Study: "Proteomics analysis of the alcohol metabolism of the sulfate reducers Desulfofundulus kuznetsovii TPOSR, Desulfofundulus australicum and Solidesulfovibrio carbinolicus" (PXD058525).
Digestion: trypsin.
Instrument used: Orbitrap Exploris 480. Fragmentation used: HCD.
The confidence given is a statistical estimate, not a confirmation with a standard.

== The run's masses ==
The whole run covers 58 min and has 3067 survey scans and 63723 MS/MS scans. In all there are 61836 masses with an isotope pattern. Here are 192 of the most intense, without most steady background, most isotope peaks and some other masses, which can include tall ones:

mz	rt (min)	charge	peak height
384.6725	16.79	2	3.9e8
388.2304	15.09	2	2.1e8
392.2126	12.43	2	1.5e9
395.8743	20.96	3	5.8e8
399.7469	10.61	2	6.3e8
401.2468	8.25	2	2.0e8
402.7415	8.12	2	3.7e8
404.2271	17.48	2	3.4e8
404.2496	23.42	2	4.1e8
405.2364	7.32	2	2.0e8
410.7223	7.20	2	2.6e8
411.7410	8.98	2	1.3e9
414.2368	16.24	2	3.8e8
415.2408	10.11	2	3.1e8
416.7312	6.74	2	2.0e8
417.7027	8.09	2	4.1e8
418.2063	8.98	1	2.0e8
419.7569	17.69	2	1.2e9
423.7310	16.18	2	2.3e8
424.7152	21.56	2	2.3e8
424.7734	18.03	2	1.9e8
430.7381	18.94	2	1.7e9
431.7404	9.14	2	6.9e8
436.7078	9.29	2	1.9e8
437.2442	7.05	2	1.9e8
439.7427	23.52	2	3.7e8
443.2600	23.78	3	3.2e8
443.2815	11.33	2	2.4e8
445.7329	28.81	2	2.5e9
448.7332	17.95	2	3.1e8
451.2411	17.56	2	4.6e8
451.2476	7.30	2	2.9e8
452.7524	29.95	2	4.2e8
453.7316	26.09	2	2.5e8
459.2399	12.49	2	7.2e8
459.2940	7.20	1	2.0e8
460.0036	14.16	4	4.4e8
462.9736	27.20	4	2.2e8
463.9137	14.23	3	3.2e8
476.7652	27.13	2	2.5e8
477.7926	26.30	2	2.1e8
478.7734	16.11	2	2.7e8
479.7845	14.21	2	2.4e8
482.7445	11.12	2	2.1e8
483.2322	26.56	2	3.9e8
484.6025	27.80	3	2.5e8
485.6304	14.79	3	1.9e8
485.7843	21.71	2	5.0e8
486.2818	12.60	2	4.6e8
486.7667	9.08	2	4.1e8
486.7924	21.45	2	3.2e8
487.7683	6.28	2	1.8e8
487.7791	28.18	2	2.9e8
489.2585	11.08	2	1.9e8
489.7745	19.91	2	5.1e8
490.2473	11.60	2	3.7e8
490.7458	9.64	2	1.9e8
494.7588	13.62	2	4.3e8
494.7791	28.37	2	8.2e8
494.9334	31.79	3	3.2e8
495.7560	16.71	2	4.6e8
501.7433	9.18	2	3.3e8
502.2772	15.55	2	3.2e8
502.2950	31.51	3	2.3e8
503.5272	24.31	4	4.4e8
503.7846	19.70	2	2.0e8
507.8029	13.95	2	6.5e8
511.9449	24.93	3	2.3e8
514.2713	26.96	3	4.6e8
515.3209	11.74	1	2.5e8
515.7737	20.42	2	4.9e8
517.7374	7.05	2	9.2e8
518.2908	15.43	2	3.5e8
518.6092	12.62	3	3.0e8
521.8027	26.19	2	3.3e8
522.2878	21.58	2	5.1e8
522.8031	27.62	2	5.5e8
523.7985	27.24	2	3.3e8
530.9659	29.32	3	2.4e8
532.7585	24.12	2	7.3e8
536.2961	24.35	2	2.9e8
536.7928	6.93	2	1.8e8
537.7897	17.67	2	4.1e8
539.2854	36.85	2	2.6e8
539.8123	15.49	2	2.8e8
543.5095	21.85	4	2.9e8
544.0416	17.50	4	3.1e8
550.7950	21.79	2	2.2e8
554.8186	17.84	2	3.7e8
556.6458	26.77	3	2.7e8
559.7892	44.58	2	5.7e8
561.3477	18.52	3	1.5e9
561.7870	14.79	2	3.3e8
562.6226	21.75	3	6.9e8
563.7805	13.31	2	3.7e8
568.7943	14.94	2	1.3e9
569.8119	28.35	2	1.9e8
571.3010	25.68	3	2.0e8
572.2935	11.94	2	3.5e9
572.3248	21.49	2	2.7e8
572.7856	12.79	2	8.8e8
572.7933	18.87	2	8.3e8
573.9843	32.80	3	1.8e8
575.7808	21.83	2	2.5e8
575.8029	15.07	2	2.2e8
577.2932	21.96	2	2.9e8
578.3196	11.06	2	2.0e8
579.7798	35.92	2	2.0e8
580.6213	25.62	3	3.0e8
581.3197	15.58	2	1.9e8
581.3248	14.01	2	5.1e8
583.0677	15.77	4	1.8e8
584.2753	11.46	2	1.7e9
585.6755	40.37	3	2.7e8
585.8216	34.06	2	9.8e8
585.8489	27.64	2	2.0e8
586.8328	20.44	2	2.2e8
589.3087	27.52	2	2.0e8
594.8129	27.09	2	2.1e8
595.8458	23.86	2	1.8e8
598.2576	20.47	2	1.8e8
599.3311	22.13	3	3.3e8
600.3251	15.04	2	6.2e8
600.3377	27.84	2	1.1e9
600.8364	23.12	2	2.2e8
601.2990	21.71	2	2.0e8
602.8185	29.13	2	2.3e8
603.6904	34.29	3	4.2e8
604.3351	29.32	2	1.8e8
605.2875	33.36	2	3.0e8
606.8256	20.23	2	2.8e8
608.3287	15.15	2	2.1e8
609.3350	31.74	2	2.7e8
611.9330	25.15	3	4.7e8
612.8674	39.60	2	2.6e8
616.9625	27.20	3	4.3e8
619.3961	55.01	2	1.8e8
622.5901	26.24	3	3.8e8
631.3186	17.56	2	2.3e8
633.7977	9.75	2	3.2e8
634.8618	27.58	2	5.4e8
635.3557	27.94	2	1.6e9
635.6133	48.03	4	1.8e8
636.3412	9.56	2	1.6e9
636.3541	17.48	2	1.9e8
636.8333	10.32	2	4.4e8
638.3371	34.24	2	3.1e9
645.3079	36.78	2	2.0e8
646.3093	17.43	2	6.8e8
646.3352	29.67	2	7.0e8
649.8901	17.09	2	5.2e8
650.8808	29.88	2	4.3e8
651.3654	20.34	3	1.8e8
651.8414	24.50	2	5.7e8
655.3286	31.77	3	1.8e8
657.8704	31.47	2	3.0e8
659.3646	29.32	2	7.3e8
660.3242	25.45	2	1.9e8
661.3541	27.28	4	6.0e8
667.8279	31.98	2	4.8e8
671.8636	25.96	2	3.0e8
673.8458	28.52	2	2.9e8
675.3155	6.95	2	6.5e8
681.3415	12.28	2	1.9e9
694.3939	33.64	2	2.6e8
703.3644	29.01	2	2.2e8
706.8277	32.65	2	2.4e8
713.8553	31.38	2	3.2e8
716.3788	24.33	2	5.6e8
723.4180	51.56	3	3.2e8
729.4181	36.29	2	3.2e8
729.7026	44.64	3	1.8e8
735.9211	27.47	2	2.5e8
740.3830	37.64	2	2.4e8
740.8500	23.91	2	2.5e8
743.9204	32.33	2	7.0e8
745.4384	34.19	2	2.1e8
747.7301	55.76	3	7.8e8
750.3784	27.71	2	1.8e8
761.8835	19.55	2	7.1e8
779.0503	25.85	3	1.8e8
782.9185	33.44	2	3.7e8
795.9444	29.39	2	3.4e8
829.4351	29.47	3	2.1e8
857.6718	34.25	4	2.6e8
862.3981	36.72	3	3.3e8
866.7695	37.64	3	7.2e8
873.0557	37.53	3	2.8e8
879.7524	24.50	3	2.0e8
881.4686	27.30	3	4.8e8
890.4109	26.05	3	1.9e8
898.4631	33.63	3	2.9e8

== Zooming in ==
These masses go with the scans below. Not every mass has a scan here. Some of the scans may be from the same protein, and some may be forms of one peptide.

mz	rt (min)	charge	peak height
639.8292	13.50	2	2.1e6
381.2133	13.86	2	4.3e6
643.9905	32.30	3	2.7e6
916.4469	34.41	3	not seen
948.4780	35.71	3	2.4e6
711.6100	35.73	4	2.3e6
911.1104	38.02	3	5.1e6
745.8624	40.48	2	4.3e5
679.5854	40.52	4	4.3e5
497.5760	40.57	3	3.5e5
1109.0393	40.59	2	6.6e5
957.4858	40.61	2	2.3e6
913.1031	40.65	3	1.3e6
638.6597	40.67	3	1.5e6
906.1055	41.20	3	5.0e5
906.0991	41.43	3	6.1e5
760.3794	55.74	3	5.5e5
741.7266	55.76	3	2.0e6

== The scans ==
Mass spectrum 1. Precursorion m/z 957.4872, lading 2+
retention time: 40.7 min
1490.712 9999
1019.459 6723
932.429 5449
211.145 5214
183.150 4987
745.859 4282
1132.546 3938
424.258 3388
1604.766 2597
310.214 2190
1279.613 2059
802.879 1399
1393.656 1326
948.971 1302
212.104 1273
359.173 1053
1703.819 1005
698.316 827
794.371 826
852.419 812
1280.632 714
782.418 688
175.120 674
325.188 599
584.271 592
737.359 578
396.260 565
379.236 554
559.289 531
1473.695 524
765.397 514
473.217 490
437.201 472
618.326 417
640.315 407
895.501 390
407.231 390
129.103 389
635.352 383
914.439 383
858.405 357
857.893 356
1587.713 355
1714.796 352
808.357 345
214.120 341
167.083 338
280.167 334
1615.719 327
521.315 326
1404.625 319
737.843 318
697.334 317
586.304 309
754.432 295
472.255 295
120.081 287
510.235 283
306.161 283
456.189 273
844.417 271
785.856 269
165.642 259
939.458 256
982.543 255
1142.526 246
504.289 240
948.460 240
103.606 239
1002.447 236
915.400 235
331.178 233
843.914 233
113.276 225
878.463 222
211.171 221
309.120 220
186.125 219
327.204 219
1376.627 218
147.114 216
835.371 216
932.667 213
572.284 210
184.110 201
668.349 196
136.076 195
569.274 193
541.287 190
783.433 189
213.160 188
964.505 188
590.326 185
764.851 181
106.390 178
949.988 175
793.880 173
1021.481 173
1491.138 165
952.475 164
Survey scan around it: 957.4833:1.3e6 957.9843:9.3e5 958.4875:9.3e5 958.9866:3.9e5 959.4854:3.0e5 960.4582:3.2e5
Ions assigned: 175.120 -> y1, 306.161 -> y2, 437.201 -> y3, 584.271 -> y4, 698.316 -> y5, 835.371 -> y6, 932.429 -> y7, 1019.459 -> y8, 510.235 -> y8 2+, 1132.546 -> y9, 1279.613 -> y10, 640.315 -> y10 2+, 1393.656 -> y11, 697.334 -> y11 2+, 1490.712 -> y12, 745.859 -> y12 2+, 1604.766 -> y13, 802.879 -> y13 2+, 1703.819 -> y14, 852.419 -> y14 2+, 211.145 -> b2, 310.214 -> b3, 424.258 -> b4, 521.315 -> b5, 635.352 -> b6, 782.418 -> b7, 895.501 -> b8, 982.543 -> b9, 915.400 -> y7-NH3, 1376.627 -> y11-NH3, 1473.695 -> y12-NH3, 1587.713 -> y13-NH3, 793.880 -> y13-H2O 2+, 794.371 -> y13-NH3 2+, 407.231 -> b4-NH3, 504.289 -> b5-NH3, 618.326 -> b6-NH3, 765.397 -> b7-NH3, 183.150 -> a2, 396.260 -> a4, 754.432 -> a7, 948.971 -> prec-NH3 2+, 184.110 -> int(NP-CO), 186.125 -> int(VN-CO), 212.104 -> int(NP), 213.160 -> int(IV), 214.120 -> int(VN), 327.204 -> int(IVN), 359.173 -> int(PNF), 472.255 -> int(PNFI), 473.217 -> int(NPNF), 559.289 -> int(PNFIS), 120.081 -> Imm-F
Rank 1: PIVNPNFISPHNFMMR
Estimated confidence: 99%
Could also be: none found
Source protein: Adenylyl-sulfate reductase subunit alpha (aprA, A0A4P6HRV0, Solidesulfovibrio carbinolicus)

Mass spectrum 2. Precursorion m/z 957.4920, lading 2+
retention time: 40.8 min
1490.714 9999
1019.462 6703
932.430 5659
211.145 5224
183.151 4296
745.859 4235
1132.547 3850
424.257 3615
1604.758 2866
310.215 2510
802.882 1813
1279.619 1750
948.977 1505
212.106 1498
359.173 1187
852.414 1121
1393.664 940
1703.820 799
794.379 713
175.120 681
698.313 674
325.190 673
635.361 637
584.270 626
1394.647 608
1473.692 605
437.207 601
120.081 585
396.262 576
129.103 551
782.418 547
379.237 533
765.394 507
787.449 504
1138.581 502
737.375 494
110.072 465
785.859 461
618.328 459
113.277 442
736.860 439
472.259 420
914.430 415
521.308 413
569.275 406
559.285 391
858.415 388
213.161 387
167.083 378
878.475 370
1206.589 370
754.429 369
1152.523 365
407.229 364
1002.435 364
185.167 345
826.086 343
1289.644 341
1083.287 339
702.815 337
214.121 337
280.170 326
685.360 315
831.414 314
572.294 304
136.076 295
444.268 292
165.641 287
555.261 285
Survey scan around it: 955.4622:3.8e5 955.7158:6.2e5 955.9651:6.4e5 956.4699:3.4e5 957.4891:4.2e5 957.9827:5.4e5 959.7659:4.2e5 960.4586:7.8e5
Same precursor as scan 1 and at about the same time. Shared peaks include scan 1's y10, y11, y12, y12 2+, y13, y13 2+, y14 and y14 2+.
Ions assigned: 175.120 -> y1, 437.207 -> y3, 584.270 -> y4, 698.313 -> y5, 932.430 -> y7, 1019.462 -> y8, 1132.547 -> y9, 1279.619 -> y10, 1393.664 -> y11, 1490.714 -> y12, 745.859 -> y12 2+, 1604.758 -> y13, 802.882 -> y13 2+, 1703.820 -> y14, 852.414 -> y14 2+, 211.145 -> b2, 310.215 -> b3, 424.257 -> b4, 521.308 -> b5, 635.361 -> b6, 782.418 -> b7, 1002.435 -> y8-NH3, 1473.692 -> y12-NH3, 736.860 -> y12-H2O 2+, 794.379 -> y13-NH3 2+, 407.229 -> b4-NH3, 618.328 -> b6-NH3, 765.394 -> b7-NH3, 878.475 -> b8-NH3, 183.151 -> a2, 396.262 -> a4, 754.429 -> a7, 948.977 -> prec-NH3 2+, 185.167 -> int(IV-CO), 212.106 -> int(NP), 213.161 -> int(IV), 214.121 -> int(VN), 359.173 -> int(PNF), 472.259 -> int(PNFI), 110.072 -> Imm-H, 120.081 -> Imm-F
Rank 1: PIVNPNFISPHNFMMR
Estimated confidence: 90%
Could also be: none found
Source protein: Adenylyl-sulfate reductase subunit alpha (aprA, A0A4P6HRV0, Solidesulfovibrio carbinolicus)

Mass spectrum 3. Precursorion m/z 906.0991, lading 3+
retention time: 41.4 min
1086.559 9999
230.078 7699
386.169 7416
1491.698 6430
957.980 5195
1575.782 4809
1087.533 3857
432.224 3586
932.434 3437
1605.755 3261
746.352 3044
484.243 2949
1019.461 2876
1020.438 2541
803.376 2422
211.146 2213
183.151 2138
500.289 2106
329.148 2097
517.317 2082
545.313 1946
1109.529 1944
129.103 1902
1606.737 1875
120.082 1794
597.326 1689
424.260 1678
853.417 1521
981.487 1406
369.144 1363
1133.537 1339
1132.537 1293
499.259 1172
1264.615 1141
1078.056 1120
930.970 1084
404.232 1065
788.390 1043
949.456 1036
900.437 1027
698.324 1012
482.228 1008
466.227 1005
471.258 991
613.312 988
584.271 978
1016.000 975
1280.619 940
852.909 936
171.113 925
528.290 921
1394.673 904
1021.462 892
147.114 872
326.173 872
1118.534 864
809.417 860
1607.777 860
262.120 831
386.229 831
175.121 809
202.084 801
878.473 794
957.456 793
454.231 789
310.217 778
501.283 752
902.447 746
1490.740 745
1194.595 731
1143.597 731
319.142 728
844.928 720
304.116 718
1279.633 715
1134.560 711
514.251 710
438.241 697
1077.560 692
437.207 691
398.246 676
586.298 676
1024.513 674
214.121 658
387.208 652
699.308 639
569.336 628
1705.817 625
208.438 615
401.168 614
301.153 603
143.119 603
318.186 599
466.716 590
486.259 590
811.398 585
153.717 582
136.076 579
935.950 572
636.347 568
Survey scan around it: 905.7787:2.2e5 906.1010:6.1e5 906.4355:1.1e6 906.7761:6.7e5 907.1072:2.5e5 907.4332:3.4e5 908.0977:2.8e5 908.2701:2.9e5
Compared with scan 2, this peptide measures about 802.31 Da heavier. Shared peaks include scan 2's y1, y3, y4, y5, y7, y8, y9 and y10.
Ions assigned: 175.121 -> y1, 437.207 -> y3, 584.271 -> y4, 698.324 -> y5, 932.434 -> y7, 466.716 -> y7 2+, 1019.461 -> y8, 1132.537 -> y9, 1279.633 -> y10, 1491.698 -> y12, 746.352 -> y12 2+, 1605.755 -> y13, 803.376 -> y13 2+, 852.909 -> y14 2+, 957.980 -> y16 2+, 1109.529 -> y19 2+, 1194.595 -> y21 2+, 230.078 -> b2, 329.148 -> b3, 386.169 -> b4, 499.259 -> b5, 586.298 -> b6, 949.456 -> y16-NH3 2+, 369.144 -> b4-NH3, 482.228 -> b5-NH3, 202.084 -> a2, 301.153 -> a3, 471.258 -> a5, 900.437 -> prec-NH3 3+, 143.119 -> int(GI-CO), 171.113 -> int(GI), 183.151 -> int(PI-CO), 211.146 -> int(PI), 214.121 -> int(NV), 262.120 -> int(NF), 304.116 -> int(STD), 310.217 -> int(PIV), 326.173 -> int(DPI), 401.168 -> int(STDP), 424.260 -> int(PIVN), 120.082 -> Imm-F, 853.417 -> y14 2+ M+1, 1133.537 -> y9 M+1
Rank 1: DNVGISTDPIVNPN[+0.9840]FISPHNFMMR
Estimated confidence: 85%
Could also be: none found
Source protein: Adenylyl-sulfate reductase subunit alpha (aprA, A0A4P6HRV0, Solidesulfovibrio carbinolicus)

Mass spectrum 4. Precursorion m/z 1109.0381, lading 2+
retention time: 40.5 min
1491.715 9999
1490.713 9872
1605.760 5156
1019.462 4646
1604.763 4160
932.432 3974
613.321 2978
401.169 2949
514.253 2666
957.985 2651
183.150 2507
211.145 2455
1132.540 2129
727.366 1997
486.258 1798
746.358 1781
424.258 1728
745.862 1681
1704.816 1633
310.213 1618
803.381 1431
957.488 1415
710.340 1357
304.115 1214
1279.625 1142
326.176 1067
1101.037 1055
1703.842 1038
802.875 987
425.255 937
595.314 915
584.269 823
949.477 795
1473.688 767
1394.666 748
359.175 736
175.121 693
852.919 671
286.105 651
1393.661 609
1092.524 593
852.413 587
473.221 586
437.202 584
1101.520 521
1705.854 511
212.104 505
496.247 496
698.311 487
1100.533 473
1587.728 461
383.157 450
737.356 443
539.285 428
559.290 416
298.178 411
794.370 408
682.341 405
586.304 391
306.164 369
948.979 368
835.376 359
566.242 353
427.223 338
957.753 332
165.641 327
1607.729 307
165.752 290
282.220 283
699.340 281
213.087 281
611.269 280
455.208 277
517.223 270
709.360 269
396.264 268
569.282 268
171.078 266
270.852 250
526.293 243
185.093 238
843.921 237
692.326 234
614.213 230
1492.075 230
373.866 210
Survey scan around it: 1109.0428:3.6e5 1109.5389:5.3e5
Against scan 2, the neutral mass is about 303.09 Da heavier. The two peak together, so the shorter may have broken off the longer in the ion source. The peaks in common include that scan's y10, y11, y12, y12 2+, y13, y13 2+, y14 and y14 2+. Shifted by that mass: that scan's b3 to 613.321 (b6 here), b4 to 727.366 (b7 here).
Ions assigned: 175.121 -> y1, 306.164 -> y2, 437.202 -> y3, 584.269 -> y4, 698.311 -> y5, 835.376 -> y6, 932.432 -> y7, 1019.462 -> y8, 1132.540 -> y9, 1279.625 -> y10, 1393.661 -> y11, 1490.713 -> y12, 745.862 -> y12 2+, 1604.763 -> y13, 802.875 -> y13 2+, 1703.842 -> y14, 852.413 -> y14 2+, 957.488 -> y16 2+, 304.115 -> b3, 401.169 -> b4, 514.253 -> b5, 613.321 -> b6, 727.366 -> b7, 1473.688 -> y12-NH3, 737.356 -> y12-NH3 2+, 1587.728 -> y13-NH3, 794.370 -> y13-NH3 2+, 948.979 -> y16-NH3 2+, 171.078 -> b2-H2O, 286.105 -> b3-H2O, 383.157 -> b4-H2O, 496.247 -> b5-H2O, 595.314 -> b6-H2O, 709.360 -> b7-H2O, 710.340 -> b7-NH3, 486.258 -> a5, 1100.533 -> prec-NH3 2+, 183.150 -> int(PI-CO), 185.093 -> int(SP), 211.145 -> int(PI), 212.104 -> int(NP), 213.087 -> int(DP), 298.178 -> int(ISP), 310.213 -> int(PIV), 326.176 -> int(DPI), 359.175 -> int(PNF), 424.258 -> int(PIVN), 427.223 -> int(TDPI), 473.221 -> int(NPNF), 559.290 -> int(PNFIS), 746.358 -> y12 2+ M+1, 803.381 -> y13 2+ M+1, 852.919 -> y14 2+ M+1, 949.477 -> y16-NH3 2+ M+1, 957.985 -> y16 2+ M+1, 1101.037 -> prec-NH3 2+ M+1, 1394.666 -> y11 M+1, 1491.715 -> y12 M+1, 1605.760 -> y13 M+1
Rank 1: STDPIVNPNFISPHNFMMR
Estimated confidence: 99%
Could also be: none found
Source protein: Adenylyl-sulfate reductase subunit alpha (aprA, A0A4P6HRV0, Solidesulfovibrio carbinolicus)

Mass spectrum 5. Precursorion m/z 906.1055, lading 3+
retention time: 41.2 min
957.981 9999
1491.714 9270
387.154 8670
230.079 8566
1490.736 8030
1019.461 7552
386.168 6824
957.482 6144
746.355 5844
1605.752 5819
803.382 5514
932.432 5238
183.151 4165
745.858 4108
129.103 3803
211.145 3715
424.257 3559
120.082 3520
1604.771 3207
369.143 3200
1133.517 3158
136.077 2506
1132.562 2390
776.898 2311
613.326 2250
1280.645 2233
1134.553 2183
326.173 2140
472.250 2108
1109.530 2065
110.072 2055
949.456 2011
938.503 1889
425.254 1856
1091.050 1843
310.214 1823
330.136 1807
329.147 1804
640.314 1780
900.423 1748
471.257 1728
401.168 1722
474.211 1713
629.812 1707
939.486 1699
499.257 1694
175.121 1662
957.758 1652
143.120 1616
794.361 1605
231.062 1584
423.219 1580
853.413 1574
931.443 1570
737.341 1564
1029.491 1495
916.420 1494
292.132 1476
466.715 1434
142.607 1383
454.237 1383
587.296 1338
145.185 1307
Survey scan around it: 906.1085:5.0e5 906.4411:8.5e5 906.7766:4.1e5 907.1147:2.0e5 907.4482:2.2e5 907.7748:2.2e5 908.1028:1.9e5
Same precursor as scan 3 and at about the same time. Shared peaks include that scan's y8, y9, y12, y12 2+, y13, y13 2+, y16 2+ and y19 2+.
Ions assigned: 175.121 -> y1, 932.432 -> y7, 466.715 -> y7 2+, 1019.461 -> y8, 1132.562 -> y9, 640.314 -> y10 2+, 1491.714 -> y12, 746.355 -> y12 2+, 1605.752 -> y13, 803.382 -> y13 2+, 957.981 -> y16 2+, 1109.530 -> y19 2+, 230.079 -> b2, 329.147 -> b3, 386.168 -> b4, 499.257 -> b5, 737.341 -> y12-H2O 2+, 794.361 -> y13-H2O 2+, 949.456 -> y16-NH3 2+, 369.143 -> b4-NH3, 900.423 -> prec-NH3 3+, 183.151 -> int(PI-CO), 211.145 -> int(PI), 310.214 -> int(PIV), 326.173 -> int(DPI), 401.168 -> int(STDP), 424.257 -> int(PIVN), 110.072 -> Imm-H, 120.082 -> Imm-F
Rank 1: DNVGISTDPIVNPN[+0.9840]FISPHNFMMR
Estimated confidence: 75%
Could also be: DNVGISTDPIVN[+0.9840]PNFISPHNFMMR (25%)
Source protein: Adenylyl-sulfate reductase subunit alpha (aprA, A0A4P6HRV0, Solidesulfovibrio carbinolicus)

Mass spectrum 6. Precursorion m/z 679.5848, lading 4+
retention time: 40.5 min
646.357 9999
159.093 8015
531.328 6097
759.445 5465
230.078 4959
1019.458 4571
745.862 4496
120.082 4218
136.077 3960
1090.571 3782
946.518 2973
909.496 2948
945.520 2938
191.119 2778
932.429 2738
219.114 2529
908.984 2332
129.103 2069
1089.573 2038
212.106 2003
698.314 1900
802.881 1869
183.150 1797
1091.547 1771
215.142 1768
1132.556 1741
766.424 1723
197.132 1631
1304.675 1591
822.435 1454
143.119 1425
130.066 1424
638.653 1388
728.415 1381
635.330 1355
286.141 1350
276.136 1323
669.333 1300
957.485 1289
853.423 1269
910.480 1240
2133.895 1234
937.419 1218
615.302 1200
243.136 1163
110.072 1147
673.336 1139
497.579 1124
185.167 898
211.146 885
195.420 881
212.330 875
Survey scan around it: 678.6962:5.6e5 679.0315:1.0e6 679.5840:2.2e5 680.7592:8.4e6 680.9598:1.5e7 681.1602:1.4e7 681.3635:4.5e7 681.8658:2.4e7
Compared with scan 3, this peptide measures about 0.97 Da lighter. The peaks in common include scan 3's b2, y5, y7, y8 and y9. Moved by the same mass, divided by the ion's charge: that scan's y12 2+ to 745.862, y13 2+ to 802.881, y16 2+ to 957.485.
Ions assigned: 698.314 -> y5, 932.429 -> y7, 1019.458 -> y8, 1132.556 -> y9, 745.862 -> y12 2+, 497.579 -> y12 3+, 802.881 -> y13 2+, 957.485 -> y16 2+, 638.653 -> y16 3+, 230.078 -> b2, 669.333 -> b7-H2O, 1304.675 -> b13-H2O, 110.072 -> Imm-H, 120.082 -> Imm-F
Rank 1: DNVGISTDPIVNPNFISPHNFMMR
Estimated confidence: 90%
Could also be: none found
Source protein: Adenylyl-sulfate reductase subunit alpha (aprA, A0A4P6HRV0, Solidesulfovibrio carbinolicus)
Apparently also in the isolation window: AFGVEVKGDSVWLDGVLSR, charge 3, m/z 678.70; its peaks: 219.114 -> b2, 276.136 -> b3, 531.328 -> y5, 646.357 -> y6, 759.445 -> y7, 945.520 -> y8

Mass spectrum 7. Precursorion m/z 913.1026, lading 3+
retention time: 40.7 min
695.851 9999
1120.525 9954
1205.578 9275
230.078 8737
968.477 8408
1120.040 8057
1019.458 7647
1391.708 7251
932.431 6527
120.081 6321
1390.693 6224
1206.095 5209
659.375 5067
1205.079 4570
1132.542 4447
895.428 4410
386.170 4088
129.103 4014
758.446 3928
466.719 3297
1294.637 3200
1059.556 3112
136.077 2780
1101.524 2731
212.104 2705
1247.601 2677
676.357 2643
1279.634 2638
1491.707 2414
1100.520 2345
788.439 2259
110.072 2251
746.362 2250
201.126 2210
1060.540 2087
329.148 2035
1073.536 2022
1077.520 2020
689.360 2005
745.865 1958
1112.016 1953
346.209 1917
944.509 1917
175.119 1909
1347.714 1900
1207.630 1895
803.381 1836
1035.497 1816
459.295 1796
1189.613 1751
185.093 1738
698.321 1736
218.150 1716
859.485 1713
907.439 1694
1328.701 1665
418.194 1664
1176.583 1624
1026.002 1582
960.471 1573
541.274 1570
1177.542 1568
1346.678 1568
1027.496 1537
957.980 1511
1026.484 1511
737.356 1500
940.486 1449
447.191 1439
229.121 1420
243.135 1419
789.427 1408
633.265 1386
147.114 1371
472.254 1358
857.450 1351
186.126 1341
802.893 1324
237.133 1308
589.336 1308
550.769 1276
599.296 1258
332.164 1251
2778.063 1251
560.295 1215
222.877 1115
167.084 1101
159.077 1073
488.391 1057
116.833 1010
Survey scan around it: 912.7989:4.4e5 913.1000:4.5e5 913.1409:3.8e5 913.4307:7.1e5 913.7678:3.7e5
Relative to scan 6, the neutral mass is about 21.98 Da heavier. Recurring here: scan 6's b2, y5, y7, y8, y9, y12 2+ and y13 2+.
Ions assigned: 175.119 -> y1, 698.321 -> y5, 418.194 -> y6 2+, 932.431 -> y7, 466.719 -> y7 2+, 1019.458 -> y8, 1132.542 -> y9, 1279.634 -> y10, 745.865 -> y12 2+, 802.893 -> y13 2+, 1026.002 -> y17 2+, 1120.040 -> y19 2+, 1176.583 -> y20 2+, 1205.079 -> y21 2+, 230.078 -> b2, 329.148 -> b3, 386.170 -> b4, 1247.601 -> b12, 1077.520 -> b20 2+, 737.356 -> y12-NH3 2+, 907.439 -> prec-NH3 3+, 110.072 -> Imm-H, 120.081 -> Imm-F, 746.362 -> y12 2+ M+1, 1205.578 -> y21 2+ M+1
Rank 1: DNVGISTDPIVNPNFISPHNFMMR plus a sodium ion in place of a proton (+21.982 Da), site not determined
Estimated confidence: 90%
Could also be: none found
Source protein: Adenylyl-sulfate reductase subunit alpha (aprA, A0A4P6HRV0, Solidesulfovibrio carbinolicus)

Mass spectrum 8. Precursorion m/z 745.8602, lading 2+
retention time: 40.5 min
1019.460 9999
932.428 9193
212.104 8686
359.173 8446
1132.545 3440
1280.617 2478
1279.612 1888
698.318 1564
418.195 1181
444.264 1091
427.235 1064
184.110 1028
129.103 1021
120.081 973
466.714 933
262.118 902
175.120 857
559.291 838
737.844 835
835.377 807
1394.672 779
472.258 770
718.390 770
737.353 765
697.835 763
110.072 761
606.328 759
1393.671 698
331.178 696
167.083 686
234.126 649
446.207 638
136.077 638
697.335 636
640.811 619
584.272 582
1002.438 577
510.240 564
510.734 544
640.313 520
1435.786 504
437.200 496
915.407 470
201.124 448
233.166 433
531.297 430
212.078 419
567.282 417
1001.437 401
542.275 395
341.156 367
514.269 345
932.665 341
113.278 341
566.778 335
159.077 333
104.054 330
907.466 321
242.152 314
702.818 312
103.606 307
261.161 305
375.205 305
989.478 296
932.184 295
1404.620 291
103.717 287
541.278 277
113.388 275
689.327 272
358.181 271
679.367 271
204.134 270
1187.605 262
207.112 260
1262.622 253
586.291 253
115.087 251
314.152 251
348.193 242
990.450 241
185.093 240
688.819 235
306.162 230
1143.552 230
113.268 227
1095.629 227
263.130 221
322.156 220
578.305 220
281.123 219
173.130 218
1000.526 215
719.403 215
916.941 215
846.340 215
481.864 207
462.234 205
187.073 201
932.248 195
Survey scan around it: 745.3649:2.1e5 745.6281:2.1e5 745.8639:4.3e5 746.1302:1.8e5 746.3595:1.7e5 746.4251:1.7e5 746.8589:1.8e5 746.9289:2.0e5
Compared with scan 1, this peptide measures about 423.25 Da lighter. Recurring here: that scan's y7, y8, y8 2+, y9, y10, y10 2+, y11 and y11 2+. Shifted by that mass: scan 1's b6 to 212.104 (b2 here), b7 to 359.173 (b3 here), b8 to 472.258 (b4 here), b9 to 559.291 (b5 here).
Ions assigned: 175.120 -> y1, 306.162 -> y2, 437.200 -> y3, 584.272 -> y4, 698.318 -> y5, 835.377 -> y6, 418.195 -> y6 2+, 932.428 -> y7, 466.714 -> y7 2+, 1019.460 -> y8, 510.240 -> y8 2+, 1132.545 -> y9, 566.778 -> y9 2+, 1279.612 -> y10, 640.313 -> y10 2+, 1393.671 -> y11, 697.335 -> y11 2+, 212.104 -> b2, 359.173 -> b3, 472.258 -> b4, 559.291 -> b5, 915.407 -> y7-NH3, 1001.437 -> y8-H2O, 1002.438 -> y8-NH3, 688.819 -> y11-NH3 2+, 541.278 -> b5-H2O, 184.110 -> a2, 331.178 -> a3, 444.264 -> a4, 531.297 -> a5, 737.353 -> prec-NH3 2+, 167.083 -> int(SP-H2O), 173.130 -> int(IS-CO), 185.093 -> int(SP), 201.124 -> int(IS), 233.166 -> int(FI-CO), 234.126 -> int(NF-CO), 261.161 -> int(FI), 262.118 -> int(NF), 322.156 -> int(SPH), 348.193 -> int(FIS), 375.205 -> int(NFI), 462.234 -> int(NFIS), 104.054 -> Imm-M, 110.072 -> Imm-H, 120.081 -> Imm-F, 567.282 -> y9 2+ M+1, 640.811 -> y10 2+ M+1, 689.327 -> y11-NH3 2+ M+1, 697.835 -> y11 2+ M+1, 1280.617 -> y10 M+1, 1394.672 -> y11 M+1
Rank 1: PNFISPHNFMMR
Estimated confidence: 99%
Could also be: none found
Source protein: Adenylyl-sulfate reductase subunit alpha (aprA, A0A4P6HRV0, Solidesulfovibrio carbinolicus)

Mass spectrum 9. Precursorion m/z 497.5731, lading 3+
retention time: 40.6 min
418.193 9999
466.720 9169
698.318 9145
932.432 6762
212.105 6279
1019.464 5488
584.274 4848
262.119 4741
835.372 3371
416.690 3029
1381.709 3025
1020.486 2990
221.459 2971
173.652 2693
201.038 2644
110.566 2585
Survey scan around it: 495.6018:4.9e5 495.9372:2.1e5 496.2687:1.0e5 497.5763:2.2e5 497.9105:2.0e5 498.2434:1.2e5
Same neutral mass as scan 8, at another charge and at about the same time. Shared peaks include that scan's b2, y4, y5, y6, y6 2+, y7, y7 2+ and y8.
Ions assigned: 584.274 -> y4, 698.318 -> y5, 835.372 -> y6, 418.193 -> y6 2+, 932.432 -> y7, 466.720 -> y7 2+, 1019.464 -> y8, 212.105 -> b2, 262.119 -> int(NF)
Rank 1: PNFISPHNFMMR
Estimated confidence: 99%
Could also be: none found
Source protein: Adenylyl-sulfate reductase subunit alpha (aprA, A0A4P6HRV0, Solidesulfovibrio carbinolicus)

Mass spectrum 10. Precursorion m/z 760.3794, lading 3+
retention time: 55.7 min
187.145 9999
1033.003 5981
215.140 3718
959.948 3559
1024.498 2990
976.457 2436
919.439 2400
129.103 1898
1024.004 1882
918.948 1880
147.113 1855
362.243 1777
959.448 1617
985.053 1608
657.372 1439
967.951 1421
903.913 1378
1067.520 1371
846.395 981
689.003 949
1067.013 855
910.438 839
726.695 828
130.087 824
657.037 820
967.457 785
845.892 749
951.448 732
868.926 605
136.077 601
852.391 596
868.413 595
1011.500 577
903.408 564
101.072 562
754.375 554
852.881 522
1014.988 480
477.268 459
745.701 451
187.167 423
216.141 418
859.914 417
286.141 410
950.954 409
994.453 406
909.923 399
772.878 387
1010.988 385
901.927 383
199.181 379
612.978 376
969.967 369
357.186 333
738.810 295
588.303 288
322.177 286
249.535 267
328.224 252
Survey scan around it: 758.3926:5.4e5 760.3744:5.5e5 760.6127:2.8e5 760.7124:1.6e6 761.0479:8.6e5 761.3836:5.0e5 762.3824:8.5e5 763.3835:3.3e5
Ions assigned: 147.113 -> y1, 362.243 -> y3, 477.268 -> y4, 868.413 -> y14 2+, 918.948 -> y15 2+, 976.457 -> y16 2+, 1033.003 -> y17 2+, 689.003 -> y17 3+, 726.695 -> y18 3+, 215.140 -> b2, 328.224 -> b3, 1067.013 -> b18 2+, 129.103 -> y1-H2O, 130.087 -> y1-NH3, 588.303 -> y5-H2O, 859.914 -> y14-NH3 2+, 910.438 -> y15-NH3 2+, 967.457 -> y16-H2O 2+, 967.951 -> y16-NH3 2+, 1024.004 -> y17-H2O 2+, 1024.498 -> y17-NH3 2+, 187.145 -> a2, 754.375 -> prec-H2O 3+, 101.072 -> Imm-Q, 136.077 -> Imm-Y, 216.141 -> b2 M+1, 1067.520 -> b18 2+ M+1
Rank 1: TLLDTGFQLLQYLEEDSKK, carrying a calcium ion in place of two protons (+37.947 Da) at an undetermined site
Estimated confidence: 40%
Could also be: none found
Source protein: Adenylyl-sulfate reductase subunit alpha (aprA, A0A4P6HRV0, Solidesulfovibrio carbinolicus), if the peptide is right

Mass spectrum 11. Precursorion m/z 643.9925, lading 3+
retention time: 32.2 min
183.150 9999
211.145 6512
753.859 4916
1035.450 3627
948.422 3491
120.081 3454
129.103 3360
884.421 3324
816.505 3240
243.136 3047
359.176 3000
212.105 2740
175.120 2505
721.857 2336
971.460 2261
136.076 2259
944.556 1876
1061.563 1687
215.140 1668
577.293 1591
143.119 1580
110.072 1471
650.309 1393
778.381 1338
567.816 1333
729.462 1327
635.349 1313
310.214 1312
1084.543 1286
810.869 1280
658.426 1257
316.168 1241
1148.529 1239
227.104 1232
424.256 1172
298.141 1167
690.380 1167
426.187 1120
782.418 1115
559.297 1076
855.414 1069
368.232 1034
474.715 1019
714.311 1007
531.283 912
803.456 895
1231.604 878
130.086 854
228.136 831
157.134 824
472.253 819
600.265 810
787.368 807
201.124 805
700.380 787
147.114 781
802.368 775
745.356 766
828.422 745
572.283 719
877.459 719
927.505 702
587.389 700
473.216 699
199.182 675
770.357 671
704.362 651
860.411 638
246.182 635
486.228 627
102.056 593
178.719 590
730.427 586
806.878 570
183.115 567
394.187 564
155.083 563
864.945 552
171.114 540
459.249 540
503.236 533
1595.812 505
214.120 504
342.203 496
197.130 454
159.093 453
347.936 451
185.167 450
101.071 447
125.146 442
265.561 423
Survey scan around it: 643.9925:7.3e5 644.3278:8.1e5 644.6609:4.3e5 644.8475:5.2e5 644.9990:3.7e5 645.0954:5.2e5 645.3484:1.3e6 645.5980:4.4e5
Ions assigned: 175.120 -> y1, 227.104 -> y3 2+, 600.265 -> y4, 714.311 -> y5, 426.187 -> y6 2+, 948.422 -> y7, 474.715 -> y7 2+, 1035.450 -> y8, 1148.529 -> y9, 753.859 -> y12 2+, 810.869 -> y13 2+, 860.411 -> y14 2+, 211.145 -> b2, 310.214 -> b3, 424.256 -> b4, 635.349 -> b6, 782.418 -> b7, 650.309 -> y5-CH4SO, 787.368 -> y6-CH4SO, 394.187 -> y6-CH4SO 2+, 884.421 -> y7-CH4SO, 971.460 -> y8-CH4SO, 1084.543 -> y9-CH4SO, 1231.604 -> y10-CH4SO, 721.857 -> y12-CH4SO 2+, 802.368 -> y13-NH3 2+, 1061.563 -> b10-H2O, 183.150 -> a2, 183.115 -> int(IS-H2O), 201.124 -> int(IS), 212.105 -> int(NP), 214.120 -> int(VN), 472.253 -> int(PNFI), 473.216 -> int(NPNF), 110.072 -> Imm-H, 120.081 -> Imm-F
Rank 1: PIVNPNFISPHNFMM[+15.9949]R
Estimated confidence: 50%
Could also be: PIVNPNFISPHNFM[+15.9949]MR (50%)
Source protein: Adenylyl-sulfate reductase subunit alpha (aprA, A0A4P6HRV0, Solidesulfovibrio carbinolicus)

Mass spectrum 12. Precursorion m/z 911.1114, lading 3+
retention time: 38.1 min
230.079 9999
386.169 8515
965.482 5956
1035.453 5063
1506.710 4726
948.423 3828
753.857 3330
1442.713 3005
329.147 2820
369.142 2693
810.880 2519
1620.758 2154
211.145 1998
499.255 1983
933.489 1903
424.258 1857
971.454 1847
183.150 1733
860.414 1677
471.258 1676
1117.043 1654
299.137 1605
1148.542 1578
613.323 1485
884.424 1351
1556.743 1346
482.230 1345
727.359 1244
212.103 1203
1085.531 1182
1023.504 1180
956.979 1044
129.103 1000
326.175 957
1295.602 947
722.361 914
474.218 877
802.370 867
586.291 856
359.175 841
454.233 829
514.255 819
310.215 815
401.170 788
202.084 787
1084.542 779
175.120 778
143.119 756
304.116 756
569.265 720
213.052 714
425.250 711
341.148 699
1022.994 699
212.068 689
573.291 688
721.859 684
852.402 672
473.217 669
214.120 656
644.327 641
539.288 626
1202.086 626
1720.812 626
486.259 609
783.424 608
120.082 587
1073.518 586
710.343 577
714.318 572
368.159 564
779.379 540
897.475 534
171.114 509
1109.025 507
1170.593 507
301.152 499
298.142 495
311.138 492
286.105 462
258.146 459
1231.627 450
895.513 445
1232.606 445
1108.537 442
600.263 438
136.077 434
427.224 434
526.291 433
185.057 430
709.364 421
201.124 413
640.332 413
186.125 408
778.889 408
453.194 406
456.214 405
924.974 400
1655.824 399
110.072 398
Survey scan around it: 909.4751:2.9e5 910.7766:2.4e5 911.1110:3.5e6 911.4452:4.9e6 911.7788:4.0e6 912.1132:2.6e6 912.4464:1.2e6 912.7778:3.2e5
Relative to scan 6, this peptide measures about 16.00 Da heavier. Shared peaks include scan 6's b2. Moved by the same mass, divided by the ion's charge: scan 6's y5 to 714.318, y7 to 948.423, y8 to 1035.453, y9 to 1148.542, y12 2+ to 753.857.
Ions assigned: 175.120 -> y1, 453.194 -> y3, 600.263 -> y4, 714.318 -> y5, 948.423 -> y7, 1035.453 -> y8, 1148.542 -> y9, 1295.602 -> y10, 1506.710 -> y12, 753.857 -> y12 2+, 1620.758 -> y13, 810.880 -> y13 2+, 860.414 -> y14 2+, 965.482 -> y16 2+, 1022.994 -> y17 2+, 1073.518 -> y18 2+, 1117.043 -> y19 2+, 1202.086 -> y21 2+, 230.079 -> b2, 329.147 -> b3, 386.169 -> b4, 499.255 -> b5, 586.291 -> b6, 802.370 -> b8, 884.424 -> y7-CH4SO, 971.454 -> y8-CH4SO, 1084.542 -> y9-CH4SO, 1442.713 -> y12-CH4SO, 721.859 -> y12-CH4SO 2+, 1556.743 -> y13-CH4SO, 1655.824 -> y14-CH4SO, 933.489 -> y16-CH4SO 2+, 956.979 -> y16-NH3 2+, 1108.537 -> y19-NH3 2+, 212.068 -> b2-H2O, 213.052 -> b2-NH3, 311.138 -> b3-H2O, 368.159 -> b4-H2O, 369.142 -> b4-NH3, 482.230 -> b5-NH3, 569.265 -> b6-NH3, 202.084 -> a2, 301.152 -> a3, 471.258 -> a5, 143.119 -> int(GI-CO), 171.114 -> int(GI), 183.150 -> int(PI-CO), 186.125 -> int(NV-CO), 201.124 -> int(IS), 211.145 -> int(PI), 212.103 -> int(NP), 214.120 -> int(NV), 258.146 -> int(GIS), 286.105 -> int(STD-H2O), 304.116 -> int(STD), 310.215 -> int(PIV), 326.175 -> int(DPI), 359.175 -> int(PNF), 401.170 -> int(STDP), 424.258 -> int(PIVN), 427.224 -> int(TDPI), 473.217 -> int(NPNF), 110.072 -> Imm-H, 120.082 -> Imm-F, 722.361 -> y12-CH4SO 2+ M+1, 1023.504 -> y17 2+ M+1
Rank 1: DNVGISTDPIVNPNFISPHNFMM[+15.9949]R
Estimated confidence: 55%
Could also be: DNVGISTDPIVNPNFISPHNFM[+15.9949]MR (45%)
Source protein: Adenylyl-sulfate reductase subunit alpha (aprA, A0A4P6HRV0, Solidesulfovibrio carbinolicus)

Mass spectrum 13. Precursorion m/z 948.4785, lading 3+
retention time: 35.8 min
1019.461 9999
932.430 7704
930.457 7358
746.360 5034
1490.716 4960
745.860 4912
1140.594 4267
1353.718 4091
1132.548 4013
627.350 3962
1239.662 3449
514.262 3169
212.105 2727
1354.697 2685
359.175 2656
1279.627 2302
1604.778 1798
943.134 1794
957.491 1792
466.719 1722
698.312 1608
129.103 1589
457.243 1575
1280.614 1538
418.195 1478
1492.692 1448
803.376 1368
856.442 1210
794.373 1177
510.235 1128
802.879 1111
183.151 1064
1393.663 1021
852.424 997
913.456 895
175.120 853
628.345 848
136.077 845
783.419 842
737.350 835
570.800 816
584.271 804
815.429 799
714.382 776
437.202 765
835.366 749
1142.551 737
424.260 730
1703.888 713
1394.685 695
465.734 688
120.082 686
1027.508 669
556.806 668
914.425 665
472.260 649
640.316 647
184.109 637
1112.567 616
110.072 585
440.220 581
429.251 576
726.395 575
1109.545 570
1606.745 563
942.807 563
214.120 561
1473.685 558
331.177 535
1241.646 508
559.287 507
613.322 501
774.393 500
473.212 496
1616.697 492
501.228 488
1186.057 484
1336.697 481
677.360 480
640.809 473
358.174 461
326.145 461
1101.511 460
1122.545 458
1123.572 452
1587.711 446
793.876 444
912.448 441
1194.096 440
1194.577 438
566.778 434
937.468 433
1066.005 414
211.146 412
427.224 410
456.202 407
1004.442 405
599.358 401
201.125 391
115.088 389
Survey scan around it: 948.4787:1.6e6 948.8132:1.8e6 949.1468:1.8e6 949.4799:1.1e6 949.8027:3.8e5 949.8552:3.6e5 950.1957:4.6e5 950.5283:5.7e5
Relative to scan 6, this peptide measures about 128.10 Da heavier. Shared peaks include that scan's y5, y7, y8, y9, y12 2+, y13 2+ and y16 2+. Shifted by that mass: scan 6's b2 to 358.174 (b3 here).
Ions assigned: 175.120 -> y1, 437.202 -> y3, 584.271 -> y4, 698.312 -> y5, 835.366 -> y6, 418.195 -> y6 2+, 932.430 -> y7, 466.719 -> y7 2+, 1019.461 -> y8, 510.235 -> y8 2+, 1132.548 -> y9, 566.778 -> y9 2+, 1279.627 -> y10, 640.316 -> y10 2+, 1393.663 -> y11, 1490.716 -> y12, 745.860 -> y12 2+, 802.879 -> y13 2+, 852.424 -> y14 2+, 957.491 -> y16 2+, 1194.096 -> y21 2+, 358.174 -> b3, 457.243 -> b4, 514.262 -> b5, 627.350 -> b6, 714.382 -> b7, 815.429 -> b8, 930.457 -> b9, 465.734 -> b9 2+, 1027.508 -> b10, 1140.594 -> b11, 570.800 -> b11 2+, 1239.662 -> b12, 1353.718 -> b13, 677.360 -> b13 2+, 856.442 -> b16 2+, 501.228 -> y8-H2O 2+, 1473.685 -> y12-NH3, 737.350 -> y12-NH3 2+, 1587.711 -> y13-NH3, 793.876 -> y13-H2O 2+, 794.373 -> y13-NH3 2+, 440.220 -> b4-NH3, 912.448 -> b9-H2O, 1123.572 -> b11-NH3, 1336.697 -> b13-NH3, 774.393 -> b15-NH3 2+, 429.251 -> a4, 599.358 -> a6, 942.807 -> prec-NH3 3+, 183.151 -> int(PI-CO), 184.109 -> int(NP-CO), 201.125 -> int(IS), 211.146 -> int(PI), 212.105 -> int(NP), 214.120 -> int(NV), 326.145 -> int(NPN), 359.175 -> int(PNF), 424.260 -> int(PIVN), 427.224 -> int(TDPI), 472.260 -> int(PNFI), 559.287 -> int(PNFIS), 110.072 -> Imm-H, 120.082 -> Imm-F, 746.360 -> y12 2+ M+1, 803.376 -> y13 2+ M+1, 943.134 -> prec-NH3 3+ M+1
Rank 1: KDNVGISTDPIVNPNFISPHNFMMR
Estimated confidence: 99%
Could also be: none found
Source protein: Adenylyl-sulfate reductase subunit alpha (aprA, A0A4P6HRV0, Solidesulfovibrio carbinolicus)

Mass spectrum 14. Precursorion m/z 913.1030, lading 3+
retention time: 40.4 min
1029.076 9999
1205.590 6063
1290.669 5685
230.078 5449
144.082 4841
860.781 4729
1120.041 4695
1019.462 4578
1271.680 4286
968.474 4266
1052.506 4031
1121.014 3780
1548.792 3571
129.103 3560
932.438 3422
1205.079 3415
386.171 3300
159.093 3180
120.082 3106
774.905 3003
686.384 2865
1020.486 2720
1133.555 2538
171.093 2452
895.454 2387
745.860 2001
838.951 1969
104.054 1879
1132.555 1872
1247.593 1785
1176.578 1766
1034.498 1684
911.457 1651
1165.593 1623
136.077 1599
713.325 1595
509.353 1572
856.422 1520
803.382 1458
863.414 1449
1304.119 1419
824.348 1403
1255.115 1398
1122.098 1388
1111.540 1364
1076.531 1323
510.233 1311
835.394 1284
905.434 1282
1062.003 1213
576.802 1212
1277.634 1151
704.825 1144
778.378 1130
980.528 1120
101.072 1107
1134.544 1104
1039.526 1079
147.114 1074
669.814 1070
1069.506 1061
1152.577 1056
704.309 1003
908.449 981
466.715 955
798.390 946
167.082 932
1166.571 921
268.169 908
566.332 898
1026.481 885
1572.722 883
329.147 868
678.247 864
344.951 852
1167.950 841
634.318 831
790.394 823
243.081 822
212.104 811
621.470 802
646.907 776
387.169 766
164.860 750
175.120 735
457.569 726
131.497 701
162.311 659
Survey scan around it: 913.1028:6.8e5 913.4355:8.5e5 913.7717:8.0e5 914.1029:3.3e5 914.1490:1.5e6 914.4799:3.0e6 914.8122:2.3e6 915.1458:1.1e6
Same precursor as scan 7 and at about the same time. Recurring here: that scan's y7, y7 2+, y8, y9, y12 2+, y19 2+, y20 2+ and y21 2+.
Ions assigned: 175.120 -> y1, 932.438 -> y7, 466.715 -> y7 2+, 1019.462 -> y8, 510.233 -> y8 2+, 1132.555 -> y9, 745.860 -> y12 2+, 1076.531 -> y18 2+, 1120.041 -> y19 2+, 1176.578 -> y20 2+, 1205.079 -> y21 2+, 230.078 -> b2, 329.147 -> b3, 386.171 -> b4, 824.348 -> b8, 1034.498 -> b10, 1133.555 -> b11, 1247.593 -> b12, 1020.486 -> b19 2+, 104.054 -> Imm-M, 120.082 -> Imm-F, 1205.590 -> y21 2+ M+1
Rank 1: DNVGISTDPIVNPNFISPHNFMMR + a sodium ion in place of a proton (+21.982 Da) (site open)
Estimated confidence: 90%
Could also be: none found
Source protein: Adenylyl-sulfate reductase subunit alpha (aprA, A0A4P6HRV0, Solidesulfovibrio carbinolicus)

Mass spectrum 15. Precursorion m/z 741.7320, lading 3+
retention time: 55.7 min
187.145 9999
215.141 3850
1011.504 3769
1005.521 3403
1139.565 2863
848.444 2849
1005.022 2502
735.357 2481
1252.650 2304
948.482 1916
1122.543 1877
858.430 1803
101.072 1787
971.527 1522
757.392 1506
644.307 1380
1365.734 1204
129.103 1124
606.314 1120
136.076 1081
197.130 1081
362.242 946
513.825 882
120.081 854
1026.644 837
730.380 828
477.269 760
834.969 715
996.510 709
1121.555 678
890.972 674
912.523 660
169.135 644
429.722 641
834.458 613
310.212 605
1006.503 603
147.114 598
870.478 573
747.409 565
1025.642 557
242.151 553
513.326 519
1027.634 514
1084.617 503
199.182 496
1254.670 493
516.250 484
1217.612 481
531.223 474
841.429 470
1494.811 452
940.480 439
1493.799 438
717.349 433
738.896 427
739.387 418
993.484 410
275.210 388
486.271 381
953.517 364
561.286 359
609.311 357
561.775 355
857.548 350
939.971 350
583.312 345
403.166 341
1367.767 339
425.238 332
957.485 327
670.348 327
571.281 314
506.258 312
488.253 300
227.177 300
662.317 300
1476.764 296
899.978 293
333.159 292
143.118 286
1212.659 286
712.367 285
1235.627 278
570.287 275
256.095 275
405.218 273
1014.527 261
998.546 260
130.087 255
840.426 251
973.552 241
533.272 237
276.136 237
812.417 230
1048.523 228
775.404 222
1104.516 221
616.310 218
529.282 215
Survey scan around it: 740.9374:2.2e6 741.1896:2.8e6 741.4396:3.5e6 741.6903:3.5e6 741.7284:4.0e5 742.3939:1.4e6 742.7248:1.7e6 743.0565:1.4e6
Ions assigned: none
Rank 1: not identified

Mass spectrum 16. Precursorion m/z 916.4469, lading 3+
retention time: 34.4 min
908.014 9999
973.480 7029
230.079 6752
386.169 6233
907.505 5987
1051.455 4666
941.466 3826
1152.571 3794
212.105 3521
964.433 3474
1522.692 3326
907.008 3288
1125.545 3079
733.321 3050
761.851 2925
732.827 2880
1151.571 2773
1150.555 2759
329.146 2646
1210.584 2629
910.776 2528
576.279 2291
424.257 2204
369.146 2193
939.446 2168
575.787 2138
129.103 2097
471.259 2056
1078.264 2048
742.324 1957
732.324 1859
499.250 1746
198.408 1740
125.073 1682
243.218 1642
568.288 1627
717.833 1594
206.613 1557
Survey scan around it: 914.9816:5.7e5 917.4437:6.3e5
Against scan 6, this peptide measures about 32.01 Da heavier. Recurring here: scan 6's b2. Moved by the same mass, divided by the ion's charge: scan 6's y8 to 1051.455, y12 2+ to 761.851, y16 2+ to 973.480.
Ions assigned: 1051.455 -> y8, 1522.692 -> y12, 761.851 -> y12 2+, 973.480 -> y16 2+, 230.079 -> b2, 329.146 -> b3, 386.169 -> b4, 499.250 -> b5, 369.146 -> b4-NH3, 471.259 -> a5, 910.776 -> prec-NH3 3+, 424.257 -> int(PIVN)
Rank 1: DNVGISTDPIVNPNFISPHNFM[+15.9949]M[+15.9949]R
Estimated confidence: 90%
Could also be: none found
Source protein: Adenylyl-sulfate reductase subunit alpha (aprA, A0A4P6HRV0, Solidesulfovibrio carbinolicus)

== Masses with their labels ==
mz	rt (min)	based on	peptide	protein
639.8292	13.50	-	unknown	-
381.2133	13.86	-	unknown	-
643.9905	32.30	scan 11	PIVNPNFISPHNFMM[+15.9949]R (site uncertain)	aprA
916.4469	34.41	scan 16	DNVGISTDPIVNPNFISPHNFM[+15.9949]M[+15.9949]R	aprA
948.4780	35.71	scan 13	KDNVGISTDPIVNPNFISPHNFMMR	aprA
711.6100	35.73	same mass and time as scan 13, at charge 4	KDNVGISTDPIVNPNFISPHNFMMR	aprA
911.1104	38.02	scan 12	DNVGISTDPIVNPNFISPHNFMM[+15.9949]R (site uncertain)	aprA
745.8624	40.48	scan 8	PNFISPHNFMMR	aprA
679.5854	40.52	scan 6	DNVGISTDPIVNPNFISPHNFMMR	aprA
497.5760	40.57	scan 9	PNFISPHNFMMR	aprA
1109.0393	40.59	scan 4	STDPIVNPNFISPHNFMMR	aprA
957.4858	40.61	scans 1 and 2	PIVNPNFISPHNFMMR	aprA
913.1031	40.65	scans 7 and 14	DNVGISTDPIVNPNFISPHNFMMR and a sodium ion in place of a proton (+21.982 Da), position not fixed by the fragments	aprA
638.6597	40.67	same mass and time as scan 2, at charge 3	PIVNPNFISPHNFMMR	aprA
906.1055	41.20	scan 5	DNVGISTDPIVNPN[+0.9840]FISPHNFMMR (site uncertain)	aprA
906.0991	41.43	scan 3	DNVGISTDPIVNPN[+0.9840]FISPHNFMMR	aprA
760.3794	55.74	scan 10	TLLDTGFQLLQYLEEDSKK with a calcium ion in place of two protons (+37.947 Da); the site is not settled (only a guess)	aprA, if the peptide is right
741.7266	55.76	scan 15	unknown	-

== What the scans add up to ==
- Scans 1, 2, 3, 4, 5, 6, 7, 8, 9, 11, 12, 13, 14 and 16: 5 peptides of Adenylyl-sulfate reductase subunit alpha (aprA, A0A4P6HRV0, Solidesulfovibrio carbinolicus). These scans cover residues 519-543 of its 666 residues. Scan 10 may belong here too.